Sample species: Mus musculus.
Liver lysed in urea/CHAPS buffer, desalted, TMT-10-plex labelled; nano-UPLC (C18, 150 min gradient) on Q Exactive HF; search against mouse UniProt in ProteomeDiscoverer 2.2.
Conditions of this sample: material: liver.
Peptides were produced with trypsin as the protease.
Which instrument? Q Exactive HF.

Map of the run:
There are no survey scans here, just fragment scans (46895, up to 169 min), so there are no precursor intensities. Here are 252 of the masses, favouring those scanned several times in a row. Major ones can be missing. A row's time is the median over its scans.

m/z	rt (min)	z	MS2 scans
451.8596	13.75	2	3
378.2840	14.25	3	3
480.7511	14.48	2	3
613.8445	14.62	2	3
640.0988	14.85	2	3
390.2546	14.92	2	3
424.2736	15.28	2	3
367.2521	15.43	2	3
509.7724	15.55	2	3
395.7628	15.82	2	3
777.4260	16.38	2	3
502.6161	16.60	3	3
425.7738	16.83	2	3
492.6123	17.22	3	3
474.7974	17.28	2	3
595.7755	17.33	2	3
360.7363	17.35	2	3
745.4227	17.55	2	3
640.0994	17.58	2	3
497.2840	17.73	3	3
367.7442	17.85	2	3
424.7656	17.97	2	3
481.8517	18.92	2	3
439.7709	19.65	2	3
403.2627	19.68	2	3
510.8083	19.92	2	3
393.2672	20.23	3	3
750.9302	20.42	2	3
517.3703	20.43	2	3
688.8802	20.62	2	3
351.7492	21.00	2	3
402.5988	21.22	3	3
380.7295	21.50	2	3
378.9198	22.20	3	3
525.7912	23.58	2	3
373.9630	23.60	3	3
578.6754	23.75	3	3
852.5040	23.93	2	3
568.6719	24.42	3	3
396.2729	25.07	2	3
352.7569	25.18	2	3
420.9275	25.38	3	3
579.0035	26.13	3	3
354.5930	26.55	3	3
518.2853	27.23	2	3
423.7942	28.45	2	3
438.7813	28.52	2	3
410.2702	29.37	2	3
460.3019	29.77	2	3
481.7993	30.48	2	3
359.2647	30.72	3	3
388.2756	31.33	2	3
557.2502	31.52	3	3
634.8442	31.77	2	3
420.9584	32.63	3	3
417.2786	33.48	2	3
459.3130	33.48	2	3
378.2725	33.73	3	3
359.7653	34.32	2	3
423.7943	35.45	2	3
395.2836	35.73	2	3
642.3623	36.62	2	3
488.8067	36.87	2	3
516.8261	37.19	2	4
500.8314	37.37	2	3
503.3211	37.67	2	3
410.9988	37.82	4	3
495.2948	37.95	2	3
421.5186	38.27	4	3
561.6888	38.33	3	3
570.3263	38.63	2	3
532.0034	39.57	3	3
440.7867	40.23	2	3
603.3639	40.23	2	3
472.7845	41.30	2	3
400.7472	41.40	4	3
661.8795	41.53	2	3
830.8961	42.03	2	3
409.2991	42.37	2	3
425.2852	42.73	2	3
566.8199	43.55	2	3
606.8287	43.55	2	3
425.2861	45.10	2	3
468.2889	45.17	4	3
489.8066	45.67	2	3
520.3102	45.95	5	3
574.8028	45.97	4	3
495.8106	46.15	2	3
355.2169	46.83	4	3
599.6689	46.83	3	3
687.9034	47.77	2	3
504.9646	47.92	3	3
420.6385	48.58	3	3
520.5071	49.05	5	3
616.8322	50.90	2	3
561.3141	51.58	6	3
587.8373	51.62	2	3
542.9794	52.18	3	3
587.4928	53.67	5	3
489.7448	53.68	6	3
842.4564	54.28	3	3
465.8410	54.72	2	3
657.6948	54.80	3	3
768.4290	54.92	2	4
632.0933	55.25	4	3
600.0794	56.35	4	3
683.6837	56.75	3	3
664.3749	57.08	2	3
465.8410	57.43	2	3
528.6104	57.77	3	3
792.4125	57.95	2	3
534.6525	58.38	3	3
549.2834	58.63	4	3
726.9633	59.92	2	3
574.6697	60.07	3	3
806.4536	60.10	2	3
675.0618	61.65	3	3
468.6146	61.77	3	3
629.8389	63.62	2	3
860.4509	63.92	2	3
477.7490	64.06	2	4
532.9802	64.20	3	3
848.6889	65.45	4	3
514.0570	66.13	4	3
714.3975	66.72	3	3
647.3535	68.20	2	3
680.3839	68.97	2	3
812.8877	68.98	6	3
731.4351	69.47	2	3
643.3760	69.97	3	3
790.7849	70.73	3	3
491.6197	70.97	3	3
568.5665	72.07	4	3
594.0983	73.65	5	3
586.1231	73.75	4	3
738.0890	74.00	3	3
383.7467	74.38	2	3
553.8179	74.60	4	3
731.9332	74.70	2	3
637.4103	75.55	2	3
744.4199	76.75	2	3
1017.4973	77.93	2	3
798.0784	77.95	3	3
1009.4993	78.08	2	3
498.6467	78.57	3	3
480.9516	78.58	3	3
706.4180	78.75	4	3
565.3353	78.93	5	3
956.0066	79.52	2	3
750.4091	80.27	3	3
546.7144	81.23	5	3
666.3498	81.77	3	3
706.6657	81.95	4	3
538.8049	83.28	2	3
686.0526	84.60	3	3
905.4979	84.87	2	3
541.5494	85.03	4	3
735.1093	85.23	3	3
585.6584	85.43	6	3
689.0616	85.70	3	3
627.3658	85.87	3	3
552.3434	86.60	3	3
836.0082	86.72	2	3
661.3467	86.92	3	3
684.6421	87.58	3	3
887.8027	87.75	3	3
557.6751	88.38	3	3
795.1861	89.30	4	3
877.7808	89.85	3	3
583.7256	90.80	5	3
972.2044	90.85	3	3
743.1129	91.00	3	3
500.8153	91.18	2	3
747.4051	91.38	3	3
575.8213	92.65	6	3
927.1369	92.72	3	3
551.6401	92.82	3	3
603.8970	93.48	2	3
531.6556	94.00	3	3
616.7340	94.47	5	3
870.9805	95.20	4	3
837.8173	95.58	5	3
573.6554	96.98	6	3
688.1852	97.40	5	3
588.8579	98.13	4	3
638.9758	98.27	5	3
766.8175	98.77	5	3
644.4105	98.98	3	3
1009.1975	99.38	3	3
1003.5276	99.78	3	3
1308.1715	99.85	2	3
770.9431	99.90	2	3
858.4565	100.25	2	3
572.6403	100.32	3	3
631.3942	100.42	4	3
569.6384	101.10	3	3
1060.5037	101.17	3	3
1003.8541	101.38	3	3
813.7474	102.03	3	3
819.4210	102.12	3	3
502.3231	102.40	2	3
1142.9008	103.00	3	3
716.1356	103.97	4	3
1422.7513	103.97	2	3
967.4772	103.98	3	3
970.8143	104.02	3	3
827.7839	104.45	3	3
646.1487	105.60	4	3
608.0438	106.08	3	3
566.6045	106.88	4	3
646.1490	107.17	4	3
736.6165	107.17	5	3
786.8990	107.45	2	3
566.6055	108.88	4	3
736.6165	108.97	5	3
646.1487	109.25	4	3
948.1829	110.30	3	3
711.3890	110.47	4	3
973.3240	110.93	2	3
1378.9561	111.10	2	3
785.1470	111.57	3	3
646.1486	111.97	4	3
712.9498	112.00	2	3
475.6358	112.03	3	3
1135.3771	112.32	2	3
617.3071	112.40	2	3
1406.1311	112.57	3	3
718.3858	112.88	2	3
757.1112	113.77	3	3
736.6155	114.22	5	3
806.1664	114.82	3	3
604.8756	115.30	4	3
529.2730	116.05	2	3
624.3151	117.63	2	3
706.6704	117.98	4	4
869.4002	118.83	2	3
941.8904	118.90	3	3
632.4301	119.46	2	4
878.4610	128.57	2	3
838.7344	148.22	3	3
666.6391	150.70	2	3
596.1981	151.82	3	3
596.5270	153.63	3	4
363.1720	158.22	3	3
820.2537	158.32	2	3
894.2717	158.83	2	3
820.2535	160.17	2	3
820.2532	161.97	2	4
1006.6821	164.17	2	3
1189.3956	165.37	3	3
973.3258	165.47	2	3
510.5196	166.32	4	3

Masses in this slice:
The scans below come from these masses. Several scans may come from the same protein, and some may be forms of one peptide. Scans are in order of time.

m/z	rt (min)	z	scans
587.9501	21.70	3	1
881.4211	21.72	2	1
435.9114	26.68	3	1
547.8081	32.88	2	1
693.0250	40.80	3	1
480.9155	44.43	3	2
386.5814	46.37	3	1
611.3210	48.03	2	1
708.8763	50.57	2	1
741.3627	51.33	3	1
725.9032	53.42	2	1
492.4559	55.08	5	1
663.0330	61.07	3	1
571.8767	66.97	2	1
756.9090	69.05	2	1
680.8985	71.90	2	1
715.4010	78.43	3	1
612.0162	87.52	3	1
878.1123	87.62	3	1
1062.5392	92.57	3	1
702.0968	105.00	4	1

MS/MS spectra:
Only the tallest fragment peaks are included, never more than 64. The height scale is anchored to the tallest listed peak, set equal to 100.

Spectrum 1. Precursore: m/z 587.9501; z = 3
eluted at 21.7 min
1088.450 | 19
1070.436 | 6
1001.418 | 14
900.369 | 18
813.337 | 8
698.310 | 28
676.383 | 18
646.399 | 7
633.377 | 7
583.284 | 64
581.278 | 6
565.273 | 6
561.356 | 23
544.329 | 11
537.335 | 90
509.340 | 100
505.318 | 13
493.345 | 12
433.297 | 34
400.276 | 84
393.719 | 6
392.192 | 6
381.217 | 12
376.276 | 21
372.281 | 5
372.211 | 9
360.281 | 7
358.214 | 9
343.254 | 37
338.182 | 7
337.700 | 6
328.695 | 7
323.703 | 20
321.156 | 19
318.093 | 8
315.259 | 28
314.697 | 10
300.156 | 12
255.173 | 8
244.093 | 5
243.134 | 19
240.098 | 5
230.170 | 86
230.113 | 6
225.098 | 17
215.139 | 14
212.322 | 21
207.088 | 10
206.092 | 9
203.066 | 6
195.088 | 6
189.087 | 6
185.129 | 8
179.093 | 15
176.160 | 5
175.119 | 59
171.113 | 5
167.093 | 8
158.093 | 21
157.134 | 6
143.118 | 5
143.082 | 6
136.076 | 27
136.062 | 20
Peak labels: 175.119 = y1 | 338.182 = y2 | 583.284 = y5 | 698.310 = y6 | 813.337 = y7 | 900.369 = y8 | 1001.418 = y9 | 1088.450 = y10 | 343.254 = b1 | 400.276 = b2 | 537.335 = b3 | 337.700 = b4^2+ | 381.217 = b5^2+ | 158.093 = y1-17 | 321.156 = y2-17 | 392.192 = y3-17 | 565.273 = y5-18 | 1070.436 = y10-18 | 328.695 = b4-18^2+ | 372.211 = b5-18^2+ | 581.278 = b9-18^2+ | 315.259 = a1 | 372.281 = a2 | 509.340 = a3 | 167.093 = internal GH-28 | 189.087 = internal ST | 195.088 = internal GH | 203.066 = internal SD | 207.088 = internal HS-18 | 225.098 = internal HS | 318.093 = internal SDD | 136.076 = immonium Y | 230.170 = intact tag
Best hit: [+229.1629]-IGHHSTSDDSSAYR, 99%

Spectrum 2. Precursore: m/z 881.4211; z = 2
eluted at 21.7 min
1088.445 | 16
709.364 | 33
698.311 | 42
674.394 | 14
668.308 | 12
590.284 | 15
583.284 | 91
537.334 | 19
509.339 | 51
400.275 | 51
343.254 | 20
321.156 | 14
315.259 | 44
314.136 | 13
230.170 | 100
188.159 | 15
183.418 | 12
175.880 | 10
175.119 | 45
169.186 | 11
The same neutral mass as scan 1, at another charge and at about the same time. Recurring here: that scan's b1, b2, b3, y1, y5, y6 and y10.
Peak labels: 175.119 = y1 | 583.284 = y5 | 698.311 = y6 | 1088.445 = y10 | 343.254 = b1 | 400.275 = b2 | 537.334 = b3 | 674.394 = b4 | 590.284 = b9^2+ | 321.156 = y2-17 | 668.308 = b11-18^2+ | 315.259 = a1 | 509.339 = a3 | 230.170 = intact tag
Best hit: [+229.1629]-IGHHSTSDDSSAYR, 99%

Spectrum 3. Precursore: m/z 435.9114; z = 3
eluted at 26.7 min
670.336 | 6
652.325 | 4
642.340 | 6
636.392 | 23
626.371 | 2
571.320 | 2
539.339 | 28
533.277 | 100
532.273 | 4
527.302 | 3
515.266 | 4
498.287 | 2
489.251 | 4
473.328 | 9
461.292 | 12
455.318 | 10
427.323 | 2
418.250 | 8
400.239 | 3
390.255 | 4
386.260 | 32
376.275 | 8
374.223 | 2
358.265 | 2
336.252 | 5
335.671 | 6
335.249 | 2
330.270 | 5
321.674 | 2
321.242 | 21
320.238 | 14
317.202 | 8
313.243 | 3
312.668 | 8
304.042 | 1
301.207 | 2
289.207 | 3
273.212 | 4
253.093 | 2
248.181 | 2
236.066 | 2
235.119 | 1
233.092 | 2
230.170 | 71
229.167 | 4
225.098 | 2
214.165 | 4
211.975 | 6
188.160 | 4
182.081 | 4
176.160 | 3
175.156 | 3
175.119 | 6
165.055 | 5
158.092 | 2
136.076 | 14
Peak labels: 182.081 = y1 | 539.339 = y2 | 636.392 = y3 | 317.202 = b1 | 418.250 = b2 | 533.277 = b3 | 670.336 = b4 | 335.671 = b4^2+ | 400.239 = b2-18 | 515.266 = b3-18 | 652.325 = b4-18 | 289.207 = a1 | 390.255 = a2 | 642.340 = a4 | 225.098 = internal DH-28 | 235.119 = internal HP | 253.093 = internal DH | 427.323 = internal PK[+229.1629]-28 | 455.318 = internal PK[+229.1629] | 136.076 = immonium Y | 230.170 = intact tag
Best hit: [+229.1629]-STDHPK[+229.1629]Y, 99%

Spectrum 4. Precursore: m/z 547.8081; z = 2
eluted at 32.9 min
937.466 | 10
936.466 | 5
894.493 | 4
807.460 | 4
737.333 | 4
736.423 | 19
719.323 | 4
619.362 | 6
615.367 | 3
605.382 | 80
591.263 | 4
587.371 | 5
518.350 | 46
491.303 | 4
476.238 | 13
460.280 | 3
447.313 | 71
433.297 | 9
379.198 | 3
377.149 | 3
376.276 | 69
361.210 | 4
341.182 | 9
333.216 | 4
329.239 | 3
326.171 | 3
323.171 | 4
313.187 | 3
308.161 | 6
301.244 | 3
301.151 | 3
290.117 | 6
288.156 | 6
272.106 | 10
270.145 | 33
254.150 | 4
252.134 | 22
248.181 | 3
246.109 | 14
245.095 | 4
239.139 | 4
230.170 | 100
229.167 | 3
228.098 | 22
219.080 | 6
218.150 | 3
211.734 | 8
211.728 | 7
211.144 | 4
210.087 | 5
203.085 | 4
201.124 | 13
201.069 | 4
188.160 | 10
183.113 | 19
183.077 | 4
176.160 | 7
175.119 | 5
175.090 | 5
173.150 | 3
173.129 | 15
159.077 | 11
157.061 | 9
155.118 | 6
Peak labels: 376.276 = y1 | 447.313 = y2 | 518.350 = y3 | 605.382 = y4 | 736.423 = y5 | 807.460 = y6 | 894.493 = y7 | 201.124 = b2 | 288.156 = b3 | 587.371 = y4-18 | 183.113 = b2-18 | 270.145 = b3-18 | 341.182 = b4-18 | 173.129 = a2 | 159.077 = internal SA | 175.090 = internal AM-28 | 201.069 = internal MS-18 | 203.085 = internal AM | 219.080 = internal MS | 228.098 = internal SSA-18 | 246.109 = internal SSA | 272.106 = internal SAM-18 | 290.117 = internal SAM | 377.149 = internal SSAM | 230.170 = intact tag
Best hit: LSSAMSAAK[+229.1629], 99%

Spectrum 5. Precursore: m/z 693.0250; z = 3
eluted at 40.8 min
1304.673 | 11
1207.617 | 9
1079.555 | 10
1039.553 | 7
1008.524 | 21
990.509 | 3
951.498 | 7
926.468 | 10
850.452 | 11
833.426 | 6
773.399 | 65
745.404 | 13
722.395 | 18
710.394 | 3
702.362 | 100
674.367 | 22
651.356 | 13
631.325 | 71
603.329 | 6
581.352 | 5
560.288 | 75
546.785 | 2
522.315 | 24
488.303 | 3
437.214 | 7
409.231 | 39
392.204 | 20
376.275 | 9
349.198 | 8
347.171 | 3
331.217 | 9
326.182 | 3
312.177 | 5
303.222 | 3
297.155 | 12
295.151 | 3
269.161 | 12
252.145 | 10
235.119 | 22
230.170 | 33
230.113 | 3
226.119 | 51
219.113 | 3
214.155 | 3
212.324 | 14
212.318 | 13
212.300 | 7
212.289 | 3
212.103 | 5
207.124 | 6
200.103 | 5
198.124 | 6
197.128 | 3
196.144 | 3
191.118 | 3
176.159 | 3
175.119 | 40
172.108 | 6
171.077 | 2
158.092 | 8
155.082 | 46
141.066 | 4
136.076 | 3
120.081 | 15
Peak labels: 175.119 = y1 | 312.177 = y2 | 409.231 = y3 | 522.315 = y4 | 651.356 = y5 | 326.182 = y5^2+ | 722.395 = y6 | 850.452 = y7 | 951.498 = y8 | 1008.524 = y9 | 1079.555 = y10 | 1207.617 = y12 | 1304.673 = y13 | 331.217 = b1 | 560.288 = b4 | 631.325 = b5 | 702.362 = b6 | 773.399 = b7 | 158.092 = y1-17 | 295.151 = y2-17 | 392.204 = y3-17 | 833.426 = y7-17 | 990.509 = y9-18 | 303.222 = a1 | 603.329 = a5 | 674.367 = a6 | 745.404 = a7 | 155.082 = internal PG | 172.108 = internal QA-28 | 200.103 = internal QA | 207.124 = internal PH-28 | 212.103 = internal TQ-18 | 226.119 = internal APG | 230.113 = internal TQ | 235.119 = internal PH | 297.155 = internal AAPG | 230.170 = intact tag
Best hit: [+229.1629]-TGGDAAAPGAAGTQAELPHR, 99%

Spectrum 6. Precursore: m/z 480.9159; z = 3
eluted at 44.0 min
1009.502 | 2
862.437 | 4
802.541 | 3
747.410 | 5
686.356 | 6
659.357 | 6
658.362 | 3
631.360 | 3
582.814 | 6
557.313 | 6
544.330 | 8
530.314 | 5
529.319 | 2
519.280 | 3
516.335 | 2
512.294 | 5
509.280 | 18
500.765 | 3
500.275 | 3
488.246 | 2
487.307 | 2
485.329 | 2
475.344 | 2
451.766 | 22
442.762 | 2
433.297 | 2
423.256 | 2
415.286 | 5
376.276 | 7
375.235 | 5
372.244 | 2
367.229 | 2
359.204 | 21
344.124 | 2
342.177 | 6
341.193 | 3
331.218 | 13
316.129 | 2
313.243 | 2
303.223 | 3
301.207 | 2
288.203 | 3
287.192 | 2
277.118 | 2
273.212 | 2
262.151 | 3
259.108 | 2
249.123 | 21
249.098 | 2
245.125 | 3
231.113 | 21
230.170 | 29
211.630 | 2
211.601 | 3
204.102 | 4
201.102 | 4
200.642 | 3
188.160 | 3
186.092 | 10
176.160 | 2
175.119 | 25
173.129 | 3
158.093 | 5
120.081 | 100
Peak labels: 175.119 = y1 | 301.207 = b1 | 372.244 = b2 | 530.314 = b4 | 158.093 = y1-17 | 273.212 = a1 | 120.081 = immonium F | 230.170 = intact tag
Best hit: [+229.1629]-AASAQSRGC[+57.0215]FR as its M+1 isotope, 40% / [+229.1629]-AASAQ[+0.9840]SRGC[+57.0215]FR, 10%

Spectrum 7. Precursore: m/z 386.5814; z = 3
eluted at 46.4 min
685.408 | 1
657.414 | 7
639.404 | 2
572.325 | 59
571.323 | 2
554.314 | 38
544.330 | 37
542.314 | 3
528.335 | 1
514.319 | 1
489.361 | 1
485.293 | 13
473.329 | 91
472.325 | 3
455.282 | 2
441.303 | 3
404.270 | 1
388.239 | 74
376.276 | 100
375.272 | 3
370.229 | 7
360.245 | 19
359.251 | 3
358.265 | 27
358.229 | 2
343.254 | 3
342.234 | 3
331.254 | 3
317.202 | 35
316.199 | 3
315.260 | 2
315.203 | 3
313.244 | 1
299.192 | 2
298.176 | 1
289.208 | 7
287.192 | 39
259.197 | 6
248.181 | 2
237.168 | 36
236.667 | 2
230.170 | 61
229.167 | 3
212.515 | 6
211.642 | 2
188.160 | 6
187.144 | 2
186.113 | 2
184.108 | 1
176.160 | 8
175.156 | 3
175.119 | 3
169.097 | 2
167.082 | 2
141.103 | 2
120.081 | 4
Peak labels: 376.276 = y1 | 473.329 = y2 | 237.168 = y2^2+ | 317.202 = b1 | 388.239 = b2 | 485.293 = b3 | 572.325 = b4 | 685.408 = b5 | 358.265 = y1-18 | 359.251 = y1-17 | 370.229 = b2-18 | 554.314 = b4-18 | 289.208 = a1 | 360.245 = a2 | 544.330 = a4 | 657.414 = a5 | 141.103 = internal AP-28 | 169.097 = internal AP | 298.176 = internal PSI | 230.170 = intact tag
Best hit: [+229.1629]-SAPSIPK[+229.1629], 98%

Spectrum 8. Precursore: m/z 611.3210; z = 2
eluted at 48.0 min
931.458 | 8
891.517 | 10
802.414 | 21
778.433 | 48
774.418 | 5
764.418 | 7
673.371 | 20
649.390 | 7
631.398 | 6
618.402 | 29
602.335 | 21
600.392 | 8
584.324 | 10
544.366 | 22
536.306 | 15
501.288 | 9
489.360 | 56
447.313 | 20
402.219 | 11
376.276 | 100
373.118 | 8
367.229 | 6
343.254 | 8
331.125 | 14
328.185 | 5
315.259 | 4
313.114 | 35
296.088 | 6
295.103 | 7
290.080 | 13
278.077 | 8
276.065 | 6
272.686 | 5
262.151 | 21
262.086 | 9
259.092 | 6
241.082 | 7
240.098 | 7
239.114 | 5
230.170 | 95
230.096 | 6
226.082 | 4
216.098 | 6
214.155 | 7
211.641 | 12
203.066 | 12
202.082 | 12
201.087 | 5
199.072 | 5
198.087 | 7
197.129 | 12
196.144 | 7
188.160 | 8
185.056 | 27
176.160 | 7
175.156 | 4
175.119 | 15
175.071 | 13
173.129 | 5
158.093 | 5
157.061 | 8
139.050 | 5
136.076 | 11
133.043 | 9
Peak labels: 376.276 = y1 | 489.360 = y2 | 618.402 = y3 | 778.433 = y4 | 891.517 = y5 | 203.066 = b2 | 331.125 = b3 | 600.392 = y3-18 | 501.288 = y6-18^2+ | 185.056 = b2-18 | 313.114 = b3-18 | 175.071 = a2 | 133.043 = immonium C(cam) | 230.170 = intact tag
Best hit: DSQIC[+57.0215]ELK[+229.1629], 99%

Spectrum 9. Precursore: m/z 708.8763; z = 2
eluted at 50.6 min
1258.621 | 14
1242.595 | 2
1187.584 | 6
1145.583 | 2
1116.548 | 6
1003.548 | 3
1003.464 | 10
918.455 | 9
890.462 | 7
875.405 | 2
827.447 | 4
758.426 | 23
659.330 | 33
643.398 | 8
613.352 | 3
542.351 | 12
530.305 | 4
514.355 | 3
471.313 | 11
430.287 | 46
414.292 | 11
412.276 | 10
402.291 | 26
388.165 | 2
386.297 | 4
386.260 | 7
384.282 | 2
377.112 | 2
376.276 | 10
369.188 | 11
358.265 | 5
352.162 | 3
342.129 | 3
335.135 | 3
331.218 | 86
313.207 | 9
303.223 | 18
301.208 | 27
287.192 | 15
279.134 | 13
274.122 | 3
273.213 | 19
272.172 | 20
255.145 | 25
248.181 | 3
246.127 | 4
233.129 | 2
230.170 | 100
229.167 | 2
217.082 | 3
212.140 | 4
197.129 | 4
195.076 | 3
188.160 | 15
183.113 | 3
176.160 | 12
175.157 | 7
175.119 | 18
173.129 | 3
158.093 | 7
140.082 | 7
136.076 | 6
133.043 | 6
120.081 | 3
Peak labels: 175.119 = y1 | 272.172 = y2 | 659.330 = y5 | 875.405 = y7 | 1003.464 = y9 | 1116.548 = y10 | 301.208 = b1 | 414.292 = b2 | 471.313 = b3 | 542.351 = b4 | 643.398 = b5 | 758.426 = b6 | 918.455 = b7 | 1145.583 = b9 | 158.093 = y1-17 | 255.145 = y2-17 | 369.188 = y3-17 | 273.213 = a1 | 386.297 = a2 | 514.355 = a4 | 890.462 = a7 | 377.112 = internal TDC[+57.0215] | 388.165 = internal C[+57.0215]LN | 133.043 = immonium C(cam) | 230.170 = intact tag
Best hit: [+229.1629]-ALGATDC[+57.0215]LNPR, 99%

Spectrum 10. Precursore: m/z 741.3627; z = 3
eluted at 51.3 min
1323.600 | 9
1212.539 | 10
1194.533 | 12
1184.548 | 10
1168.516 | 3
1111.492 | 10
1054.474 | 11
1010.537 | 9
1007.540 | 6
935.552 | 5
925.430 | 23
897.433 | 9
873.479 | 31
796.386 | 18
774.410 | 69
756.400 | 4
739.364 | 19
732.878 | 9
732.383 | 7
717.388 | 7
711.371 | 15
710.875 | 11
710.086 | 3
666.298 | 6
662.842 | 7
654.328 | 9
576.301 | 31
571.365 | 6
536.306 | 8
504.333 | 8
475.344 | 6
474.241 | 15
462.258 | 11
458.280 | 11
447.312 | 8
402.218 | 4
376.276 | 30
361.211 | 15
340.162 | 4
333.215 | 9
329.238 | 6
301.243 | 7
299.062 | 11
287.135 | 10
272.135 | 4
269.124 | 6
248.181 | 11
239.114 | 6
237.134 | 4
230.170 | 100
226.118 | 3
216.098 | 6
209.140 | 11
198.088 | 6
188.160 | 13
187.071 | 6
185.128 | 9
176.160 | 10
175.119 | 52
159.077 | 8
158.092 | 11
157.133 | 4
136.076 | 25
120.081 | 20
Peak labels: 175.119 = y1 | 717.388 = y7 | 774.410 = y8 | 873.479 = y9 | 1010.537 = y10 | 361.211 = b1 | 462.258 = b2 | 576.301 = b3 | 739.364 = b4 | 796.386 = b5 | 925.430 = b6 | 1054.474 = b7 | 1111.492 = b8 | 1212.539 = b9 | 158.092 = y1-17 | 287.135 = y2-17 | 756.400 = y8-18 | 1194.533 = b9-18 | 666.298 = b10-18^2+ | 333.215 = a1 | 711.371 = a4 | 897.433 = a6 | 1184.548 = a9 | 157.133 = internal AL-28 | 159.077 = internal GT | 185.128 = internal AL | 187.071 = internal GE | 198.088 = internal TN-18 | 209.140 = internal HV-28 | 216.098 = internal TN | 237.134 = internal HV | 239.114 = internal TH | 136.076 = immonium Y | 230.170 = intact tag
Best hit: [+229.1629]-MTNYGEEGTHVGSAAALER, 99%

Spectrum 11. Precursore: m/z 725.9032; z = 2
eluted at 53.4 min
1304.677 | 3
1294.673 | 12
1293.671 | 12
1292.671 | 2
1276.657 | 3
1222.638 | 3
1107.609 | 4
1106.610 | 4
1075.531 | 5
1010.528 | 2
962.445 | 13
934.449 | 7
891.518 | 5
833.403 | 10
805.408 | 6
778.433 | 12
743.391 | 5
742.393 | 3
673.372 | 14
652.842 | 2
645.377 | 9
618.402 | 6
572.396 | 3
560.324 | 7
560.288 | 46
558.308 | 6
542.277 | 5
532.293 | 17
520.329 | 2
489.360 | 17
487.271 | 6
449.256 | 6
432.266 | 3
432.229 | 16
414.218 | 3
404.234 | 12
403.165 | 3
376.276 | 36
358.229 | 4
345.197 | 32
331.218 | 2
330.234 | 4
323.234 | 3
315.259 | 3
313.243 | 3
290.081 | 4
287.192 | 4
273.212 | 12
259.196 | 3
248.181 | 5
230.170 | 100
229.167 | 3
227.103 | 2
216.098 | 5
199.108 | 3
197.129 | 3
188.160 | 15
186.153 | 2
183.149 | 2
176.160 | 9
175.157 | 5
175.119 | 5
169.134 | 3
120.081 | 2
Compared with scan 8, this peptide measures about 229.16 Da heavier. The peaks in common include that scan's y1, y2, y3, y4 and y5. Shifted by that mass: scan 8's b2 to 432.229, b3 to 560.288.
Peak labels: 376.276 = y1 | 489.360 = y2 | 618.402 = y3 | 778.433 = y4 | 891.518 = y5 | 1106.610 = y7 | 345.197 = b1 | 432.229 = b2 | 560.288 = b3 | 673.372 = b4 | 833.403 = b5 | 962.445 = b6 | 1075.531 = b7 | 414.218 = b2-18 | 542.277 = b3-18 | 404.234 = a2 | 532.293 = a3 | 645.377 = a4 | 805.408 = a5 | 934.449 = a6 | 216.098 = internal SQ | 290.081 = internal C[+57.0215]E | 403.165 = internal IC[+57.0215]E | 230.170 = intact tag | 1107.609 = y7 iso1
Best hit: [+229.1629]-DSQIC[+57.0215]ELK[+229.1629], 99%

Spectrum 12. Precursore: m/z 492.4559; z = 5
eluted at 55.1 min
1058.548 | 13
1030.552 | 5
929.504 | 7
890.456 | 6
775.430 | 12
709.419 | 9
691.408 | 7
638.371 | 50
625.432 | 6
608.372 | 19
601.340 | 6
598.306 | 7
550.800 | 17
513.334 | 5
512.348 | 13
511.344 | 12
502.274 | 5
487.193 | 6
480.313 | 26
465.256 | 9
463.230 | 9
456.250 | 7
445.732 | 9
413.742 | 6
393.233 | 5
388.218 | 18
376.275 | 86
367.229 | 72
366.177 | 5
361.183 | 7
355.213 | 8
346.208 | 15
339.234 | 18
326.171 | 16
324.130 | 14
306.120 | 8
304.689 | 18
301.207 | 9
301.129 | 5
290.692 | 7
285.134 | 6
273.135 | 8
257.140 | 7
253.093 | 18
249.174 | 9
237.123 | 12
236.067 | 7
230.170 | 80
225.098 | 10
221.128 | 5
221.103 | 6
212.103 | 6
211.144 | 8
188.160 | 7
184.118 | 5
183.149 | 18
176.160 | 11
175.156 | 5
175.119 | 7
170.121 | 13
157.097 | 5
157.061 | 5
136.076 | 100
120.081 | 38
Peak labels: 376.275 = y1 | 638.371 = y3 | 775.430 = y4 | 388.218 = y4^2+ | 890.456 = y5 | 445.732 = y5^2+ | 502.274 = y6^2+ | 550.800 = y7^2+ | 367.229 = b1 | 184.118 = b1^2+ | 480.313 = b2 | 608.372 = b3 | 304.689 = b3^2+ | 709.419 = b4 | 355.213 = b4^2+ | 929.504 = b6 | 465.256 = b6^2+ | 1058.548 = b7 | 598.306 = b8^2+ | 691.408 = b4-18 | 346.208 = b4-18^2+ | 456.250 = b6-18^2+ | 339.234 = a1 | 1030.552 = a7 | 183.149 = internal PL-28 | 211.144 = internal PL | 225.098 = internal DH-28 | 253.093 = internal DH | 257.140 = internal HF-28 | 273.135 = internal HY-28 | 285.134 = internal HF | 301.129 = internal HY | 306.120 = internal GEH-18 | 324.130 = internal GEH | 326.171 = internal PLD | 366.177 = internal LDH | 463.230 = internal PLDH | 487.193 = internal YGEH | 120.081 = immonium F | 136.076 = immonium Y | 230.170 = intact tag
Best hit: [+229.1629]-HLQTYGEHYPLDHFDK[+229.1629], 99%

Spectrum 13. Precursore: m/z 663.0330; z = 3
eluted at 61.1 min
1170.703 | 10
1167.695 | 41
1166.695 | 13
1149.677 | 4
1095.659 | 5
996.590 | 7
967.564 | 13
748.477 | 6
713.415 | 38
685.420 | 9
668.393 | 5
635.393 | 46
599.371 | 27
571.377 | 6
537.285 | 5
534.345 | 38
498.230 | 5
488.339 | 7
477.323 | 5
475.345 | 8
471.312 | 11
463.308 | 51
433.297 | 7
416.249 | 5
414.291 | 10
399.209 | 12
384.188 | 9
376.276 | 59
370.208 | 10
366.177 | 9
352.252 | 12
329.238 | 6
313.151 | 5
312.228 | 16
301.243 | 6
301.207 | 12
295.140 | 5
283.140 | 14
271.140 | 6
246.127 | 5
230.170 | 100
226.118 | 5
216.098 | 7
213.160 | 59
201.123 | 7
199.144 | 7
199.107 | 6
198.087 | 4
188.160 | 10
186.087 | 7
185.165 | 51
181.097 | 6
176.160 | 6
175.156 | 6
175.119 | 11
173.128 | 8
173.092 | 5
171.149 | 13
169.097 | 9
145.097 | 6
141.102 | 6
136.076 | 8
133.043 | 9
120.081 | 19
Peak labels: 376.276 = y1 | 463.308 = y2 | 534.345 = y3 | 635.393 = y4 | 748.477 = y5 | 213.160 = b2 | 312.228 = b3 | 185.165 = a2 | 271.140 = internal VGN | 283.140 = internal NPA | 370.208 = internal VVGN | 384.188 = internal PANT | 498.230 = internal PANTN | 133.043 = immonium C(cam) | 230.170 = intact tag
Best hit: VIVVGNPANTNC[+57.0215]LTASK[+229.1629], 90%

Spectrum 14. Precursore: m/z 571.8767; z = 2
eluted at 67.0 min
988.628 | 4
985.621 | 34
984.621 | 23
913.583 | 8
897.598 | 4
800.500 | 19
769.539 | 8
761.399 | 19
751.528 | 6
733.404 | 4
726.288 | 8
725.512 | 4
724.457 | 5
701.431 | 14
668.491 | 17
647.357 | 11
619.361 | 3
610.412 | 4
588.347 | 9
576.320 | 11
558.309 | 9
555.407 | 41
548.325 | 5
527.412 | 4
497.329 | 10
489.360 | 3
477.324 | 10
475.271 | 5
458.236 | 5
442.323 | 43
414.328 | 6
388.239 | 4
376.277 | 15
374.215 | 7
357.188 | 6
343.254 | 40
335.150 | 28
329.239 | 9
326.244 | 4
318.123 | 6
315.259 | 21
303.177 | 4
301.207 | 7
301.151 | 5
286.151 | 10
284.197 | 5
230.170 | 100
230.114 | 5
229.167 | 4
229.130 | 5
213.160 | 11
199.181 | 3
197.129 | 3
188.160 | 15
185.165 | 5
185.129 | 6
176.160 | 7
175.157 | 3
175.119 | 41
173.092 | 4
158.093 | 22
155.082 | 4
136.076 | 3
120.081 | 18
Peak labels: 175.119 = y1 | 303.177 = y3 | 374.215 = y4 | 588.347 = y6 | 701.431 = y7 | 800.500 = y8 | 343.254 = b1 | 442.323 = b2 | 555.407 = b3 | 668.491 = b4 | 769.539 = b5 | 897.598 = b7 | 158.093 = y1-17 | 229.130 = y2-17 | 286.151 = y3-17 | 357.188 = y4-17 | 458.236 = y5-17 | 751.528 = b5-18 | 315.259 = a1 | 414.328 = a2 | 527.412 = a3 | 155.082 = internal TA-18 | 173.092 = internal TA | 185.165 = internal VI-28 | 213.160 = internal VI | 230.114 = internal TAG | 301.151 = internal TAGA | 326.244 = internal VII | 230.170 = intact tag
Best hit: [+229.1629]-LVIITAGAR, 99%

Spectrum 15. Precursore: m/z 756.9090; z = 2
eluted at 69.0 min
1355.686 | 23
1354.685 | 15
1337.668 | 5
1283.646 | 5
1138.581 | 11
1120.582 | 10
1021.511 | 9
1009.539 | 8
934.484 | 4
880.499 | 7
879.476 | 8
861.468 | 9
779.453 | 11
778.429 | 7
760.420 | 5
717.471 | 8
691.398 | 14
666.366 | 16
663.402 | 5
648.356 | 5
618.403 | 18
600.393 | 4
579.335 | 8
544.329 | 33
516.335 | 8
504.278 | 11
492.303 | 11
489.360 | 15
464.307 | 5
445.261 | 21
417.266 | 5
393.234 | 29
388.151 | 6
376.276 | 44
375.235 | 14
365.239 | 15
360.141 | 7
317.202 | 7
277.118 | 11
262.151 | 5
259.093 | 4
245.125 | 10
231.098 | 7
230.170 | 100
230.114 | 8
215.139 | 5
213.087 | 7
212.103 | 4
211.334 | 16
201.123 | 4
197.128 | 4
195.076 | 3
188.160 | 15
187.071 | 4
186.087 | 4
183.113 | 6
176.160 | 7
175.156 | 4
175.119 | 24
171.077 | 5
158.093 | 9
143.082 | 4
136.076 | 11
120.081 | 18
Peak labels: 175.119 = y1 | 262.151 = y2 | 375.235 = y3 | 504.278 = y4 | 934.484 = y8 | 1021.511 = y9 | 1120.582 = y10 | 393.234 = b1 | 492.303 = b2 | 579.335 = b3 | 666.366 = b4 | 779.453 = b5 | 880.499 = b6 | 1009.539 = b7 | 1138.581 = b8 | 158.093 = y1-17 | 245.125 = y2-17 | 648.356 = b4-18 | 365.239 = a1 | 464.307 = a2 | 360.141 = internal TEE | 136.076 = immonium Y | 230.170 = intact tag
Best hit: [+229.1629]-YVSSLTEEISR, 99%
Further peaks fit a co-eluting peptide: [+229.1629]-SQVFSTAADGQTQVEIK[+229.1629] [z=3] - 376.276 = y1 | 445.261 = b2 | 489.360 = y2 | 544.329 = b3 | 618.403 = y3 | 691.398 = b4 | 717.471 = y4 | 778.429 = b5 | 879.476 = b6

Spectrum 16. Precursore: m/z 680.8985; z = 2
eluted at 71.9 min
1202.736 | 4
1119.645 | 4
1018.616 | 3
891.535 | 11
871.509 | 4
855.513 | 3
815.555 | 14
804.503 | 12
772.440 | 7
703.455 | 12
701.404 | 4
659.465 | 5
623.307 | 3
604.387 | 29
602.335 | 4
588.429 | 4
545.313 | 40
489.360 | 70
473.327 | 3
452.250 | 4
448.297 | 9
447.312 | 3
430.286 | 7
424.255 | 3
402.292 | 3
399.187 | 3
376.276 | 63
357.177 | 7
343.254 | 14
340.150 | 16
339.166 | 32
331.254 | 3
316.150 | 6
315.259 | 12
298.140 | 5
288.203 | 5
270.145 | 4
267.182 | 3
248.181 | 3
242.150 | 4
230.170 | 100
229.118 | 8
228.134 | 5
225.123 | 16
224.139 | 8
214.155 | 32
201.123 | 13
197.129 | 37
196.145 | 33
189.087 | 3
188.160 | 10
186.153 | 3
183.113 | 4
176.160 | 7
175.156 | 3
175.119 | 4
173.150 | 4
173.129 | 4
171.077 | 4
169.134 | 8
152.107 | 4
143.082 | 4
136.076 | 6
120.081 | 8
Peak labels: 376.276 = y1 | 489.360 = y2 | 604.387 = y3 | 703.455 = y4 | 804.503 = y5 | 891.535 = y6 | 1119.645 = y8 | 242.150 = b2 | 357.177 = b3 | 224.139 = b2-18 | 225.123 = b2-17 | 339.166 = b3-18 | 340.150 = b3-17 | 452.250 = b4-18 | 214.155 = a2 | 171.077 = internal ST-18 | 173.129 = internal LS-28 | 183.113 = internal LS-18 | 189.087 = internal ST | 201.123 = internal LS | 229.118 = internal ID | 298.140 = internal DLS-18 | 316.150 = internal DLS | 230.170 = intact tag
Best hit: QIDLSTVDLK[+229.1629], 99%

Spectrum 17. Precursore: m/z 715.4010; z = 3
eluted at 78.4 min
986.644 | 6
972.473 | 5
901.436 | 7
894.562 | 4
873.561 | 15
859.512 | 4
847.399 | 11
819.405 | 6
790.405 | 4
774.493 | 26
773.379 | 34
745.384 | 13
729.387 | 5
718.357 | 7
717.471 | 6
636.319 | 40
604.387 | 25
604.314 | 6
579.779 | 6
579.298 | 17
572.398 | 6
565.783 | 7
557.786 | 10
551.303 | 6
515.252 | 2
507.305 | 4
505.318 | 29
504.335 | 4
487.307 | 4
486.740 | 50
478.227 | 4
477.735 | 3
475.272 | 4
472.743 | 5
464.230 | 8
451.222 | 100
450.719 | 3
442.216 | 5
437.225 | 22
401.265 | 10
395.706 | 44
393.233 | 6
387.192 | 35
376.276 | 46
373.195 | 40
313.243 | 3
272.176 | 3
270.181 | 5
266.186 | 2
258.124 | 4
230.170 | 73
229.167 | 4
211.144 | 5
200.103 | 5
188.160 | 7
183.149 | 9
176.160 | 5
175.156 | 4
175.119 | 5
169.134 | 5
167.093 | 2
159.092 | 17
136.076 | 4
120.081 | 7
Peak labels: 376.276 = y1 | 505.318 = y2 | 604.387 = y3 | 717.471 = y4 | 774.493 = y5 | 873.561 = y6 | 986.644 = y7 | 393.233 = b1 | 579.298 = b3 | 636.319 = b4 | 773.379 = b5 | 387.192 = b5^2+ | 901.436 = b6 | 451.222 = b6^2+ | 972.473 = b7 | 486.740 = b7^2+ | 579.779 = b8^2+ | 487.307 = y2-18 | 442.216 = b6-18^2+ | 477.735 = b7-18^2+ | 478.227 = b7-17^2+ | 551.303 = a3 | 745.384 = a5 | 200.103 = internal QA | 258.124 = internal AW | 270.181 = internal IVG | 136.076 = immonium Y | 159.092 = immonium W | 230.170 = intact tag
Best hit: [+229.1629]-YGEGHQAWIVGIVEK[+229.1629], 99%

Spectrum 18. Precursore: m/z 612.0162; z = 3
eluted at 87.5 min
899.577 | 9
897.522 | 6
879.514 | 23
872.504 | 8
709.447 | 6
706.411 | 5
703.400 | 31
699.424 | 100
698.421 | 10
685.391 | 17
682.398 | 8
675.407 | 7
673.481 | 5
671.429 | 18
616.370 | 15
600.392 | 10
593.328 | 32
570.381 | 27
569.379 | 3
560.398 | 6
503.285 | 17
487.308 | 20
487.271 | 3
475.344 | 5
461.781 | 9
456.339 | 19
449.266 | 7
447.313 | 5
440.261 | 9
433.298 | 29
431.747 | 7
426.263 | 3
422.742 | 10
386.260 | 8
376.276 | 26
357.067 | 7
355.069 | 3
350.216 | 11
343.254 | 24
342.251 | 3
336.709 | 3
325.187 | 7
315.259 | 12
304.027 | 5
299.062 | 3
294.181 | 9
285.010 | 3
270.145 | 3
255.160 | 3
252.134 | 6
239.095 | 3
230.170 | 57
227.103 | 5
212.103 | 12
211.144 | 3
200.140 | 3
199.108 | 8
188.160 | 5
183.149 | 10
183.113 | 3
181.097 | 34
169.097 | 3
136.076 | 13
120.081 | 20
Peak labels: 376.276 = y1 | 433.298 = y2 | 593.328 = y3 | 706.411 = y4 | 343.254 = b1 | 503.285 = b2 | 616.370 = b3 | 703.400 = b4 | 685.391 = b4-18 | 315.259 = a1 | 675.407 = a4 | 230.170 = intact tag
Best hit: [+229.1629]-LC[+57.0215]LSPLTNLC[+57.0215]GK[+229.1629], 99%

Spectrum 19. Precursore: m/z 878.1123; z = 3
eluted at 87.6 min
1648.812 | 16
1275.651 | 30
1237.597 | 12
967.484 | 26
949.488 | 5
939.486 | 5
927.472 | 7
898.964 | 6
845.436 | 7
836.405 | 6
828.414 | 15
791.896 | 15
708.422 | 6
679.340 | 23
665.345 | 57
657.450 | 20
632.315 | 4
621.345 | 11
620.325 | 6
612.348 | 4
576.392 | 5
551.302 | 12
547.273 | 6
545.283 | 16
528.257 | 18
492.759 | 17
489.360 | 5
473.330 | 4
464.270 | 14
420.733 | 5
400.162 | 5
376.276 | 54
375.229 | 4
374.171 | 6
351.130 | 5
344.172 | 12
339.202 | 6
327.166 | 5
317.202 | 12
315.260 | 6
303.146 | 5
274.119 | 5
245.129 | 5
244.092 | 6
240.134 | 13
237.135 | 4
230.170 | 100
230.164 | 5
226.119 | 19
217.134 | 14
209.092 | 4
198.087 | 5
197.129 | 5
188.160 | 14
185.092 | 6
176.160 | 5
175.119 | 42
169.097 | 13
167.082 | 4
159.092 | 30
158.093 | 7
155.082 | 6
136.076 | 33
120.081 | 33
Peak labels: 175.119 = y1 | 545.283 = y4 | 632.315 = y5 | 836.405 = y7 | 949.488 = y8 | 1275.651 = y11 | 1648.812 = y14 | 317.202 = b1 | 464.270 = b2 | 551.302 = b3 | 665.345 = b4 | 828.414 = b5 | 492.759 = b6^2+ | 679.340 = b9^2+ | 791.896 = b11^2+ | 898.964 = b13^2+ | 927.472 = b14^2+ | 158.093 = y1-17 | 344.172 = y2-17 | 528.257 = y4-17 | 967.484 = b6-17 | 167.082 = internal SP-18 | 185.092 = internal SP | 217.134 = internal PF-28 | 226.119 = internal PQ | 245.129 = internal PF | 274.119 = internal SW | 327.166 = internal PQT | 374.171 = internal PFE | 120.081 = immonium F | 136.076 = immonium Y | 159.092 = immonium W | 230.170 = intact tag
Best hit: [+229.1629]-SFSNYRPFEPQTLGFSPSWR, 99%

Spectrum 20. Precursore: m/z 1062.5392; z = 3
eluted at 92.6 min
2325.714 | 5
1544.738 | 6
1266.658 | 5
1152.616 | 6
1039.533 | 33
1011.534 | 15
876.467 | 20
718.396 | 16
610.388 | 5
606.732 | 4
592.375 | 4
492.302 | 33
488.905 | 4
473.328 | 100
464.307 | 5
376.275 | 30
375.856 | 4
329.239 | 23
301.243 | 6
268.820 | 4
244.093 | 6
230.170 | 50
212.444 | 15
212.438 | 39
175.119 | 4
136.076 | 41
Peak labels: 376.275 = y1 | 473.328 = y2 | 610.388 = y3 | 329.239 = b1 | 492.302 = b2 | 718.396 = b4 | 876.467 = b6 | 1039.533 = b7 | 1152.616 = b8 | 1266.658 = b9 | 1544.738 = b11 | 592.375 = y3-18 | 301.243 = a1 | 464.307 = a2 | 1011.534 = a7 | 244.093 = internal DQ | 136.076 = immonium Y | 230.170 = intact tag
Best hit: [+229.1629]-VYPETGYINYDQLEENASLFHPK[+229.1629], 90%

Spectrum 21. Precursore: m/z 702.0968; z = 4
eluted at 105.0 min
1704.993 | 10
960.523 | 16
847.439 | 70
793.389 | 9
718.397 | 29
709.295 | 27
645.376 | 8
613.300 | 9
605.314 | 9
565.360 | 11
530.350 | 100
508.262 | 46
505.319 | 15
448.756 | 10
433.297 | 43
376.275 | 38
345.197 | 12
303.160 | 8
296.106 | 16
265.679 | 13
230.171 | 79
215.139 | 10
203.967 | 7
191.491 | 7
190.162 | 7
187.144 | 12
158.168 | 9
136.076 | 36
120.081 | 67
Peak labels: 376.275 = y1 | 433.297 = y2 | 530.350 = y3 | 265.679 = y3^2+ | 645.376 = y4 | 345.197 = b1 | 508.262 = b2 | 605.314 = b3 | 718.397 = b4 | 847.439 = b5 | 960.523 = b6 | 120.081 = immonium F | 136.076 = immonium Y | 230.171 = intact tag
Best hit: [+229.1629]-DYPLELFMSQC[+57.0215]YGNVNDPGK[+229.1629], 99%

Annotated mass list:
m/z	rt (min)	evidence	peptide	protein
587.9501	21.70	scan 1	[+229.1629]-IGHHSTSDDSSAYR	Bckdha
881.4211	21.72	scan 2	[+229.1629]-IGHHSTSDDSSAYR	Bckdha
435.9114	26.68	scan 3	[+229.1629]-STDHPK[+229.1629]Y	H1-0
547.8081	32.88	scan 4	LSSAMSAAK[+229.1629]	Mdh1
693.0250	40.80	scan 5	[+229.1629]-TGGDAAAPGAAGTQAELPHR	Lman1
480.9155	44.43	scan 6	[+229.1629]-AASAQSRGC[+57.0215]FR as its M+1 isotope (only a guess)	Acaa1a, if the peptide is right
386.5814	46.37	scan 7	[+229.1629]-SAPSIPK[+229.1629]	Mdh1
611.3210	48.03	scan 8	DSQIC[+57.0215]ELK[+229.1629]	Manf (or a close relative)
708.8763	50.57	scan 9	[+229.1629]-ALGATDC[+57.0215]LNPR	Adh4
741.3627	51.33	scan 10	[+229.1629]-MTNYGEEGTHVGSAAALER	Bckdha
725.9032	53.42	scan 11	[+229.1629]-DSQIC[+57.0215]ELK[+229.1629]	Manf (or a close relative)
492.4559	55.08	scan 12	[+229.1629]-HLQTYGEHYPLDHFDK[+229.1629]	a variant or close relative of Bckdha
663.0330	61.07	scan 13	VIVVGNPANTNC[+57.0215]LTASK[+229.1629]	Mdh1
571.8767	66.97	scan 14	[+229.1629]-LVIITAGAR	Ldha (or a close relative)
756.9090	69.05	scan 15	[+229.1629]-YVSSLTEEISR	Lman1
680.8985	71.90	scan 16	QIDLSTVDLK[+229.1629]	Manf
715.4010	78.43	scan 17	[+229.1629]-YGEGHQAWIVGIVEK[+229.1629]	Sephs2
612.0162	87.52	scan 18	[+229.1629]-LC[+57.0215]LSPLTNLC[+57.0215]GK[+229.1629]	Adh4
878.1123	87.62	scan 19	[+229.1629]-SFSNYRPFEPQTLGFSPSWR	Sephs2
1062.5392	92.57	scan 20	[+229.1629]-VYPETGYINYDQLEENASLFHPK[+229.1629]	Shmt1
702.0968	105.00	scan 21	[+229.1629]-DYPLELFMSQC[+57.0215]YGNVNDPGK[+229.1629]	Bckdha

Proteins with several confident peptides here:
- Scans 1, 2, 10, 12 and 21: 4 peptides of 2-oxoisovalerate dehydrogenase subunit alpha, mitochondrial (Bckdha, P50136) or of its close relatives.
- Scans 4, 7 and 13: 3 peptides of Malate dehydrogenase, cytoplasmic (Mdh1, P14152). These scans cover residues 126-149 and 240-248 of its 334 residues.
- Scans 5 and 15: 2 peptides of Protein ERGIC-53 (Lman1, Q9D0F3). These scans cover residues 33-52 and 370-380 of its 517 residues.
- Scans 8, 11 and 16: 2 peptides of Mesencephalic astrocyte-derived neurotrophic factor (Manf, Q9CXI5). These scans cover residues 110-117 and 121-130 of its 179 residues. 1 of the peptides could also come from a close relative.
- Scans 9 and 18: 2 peptides of All-trans-retinol dehydrogenase [NAD(+)] ADH4 (Adh4, Q9QYY9). These scans cover residues 103-114 and 239-249 of its 377 residues.
- Scans 17 and 19: 2 peptides of Selenide, water dikinase 2 (Sephs2, P97364). These scans cover residues 34-53 and 398-412 of its 452 residues.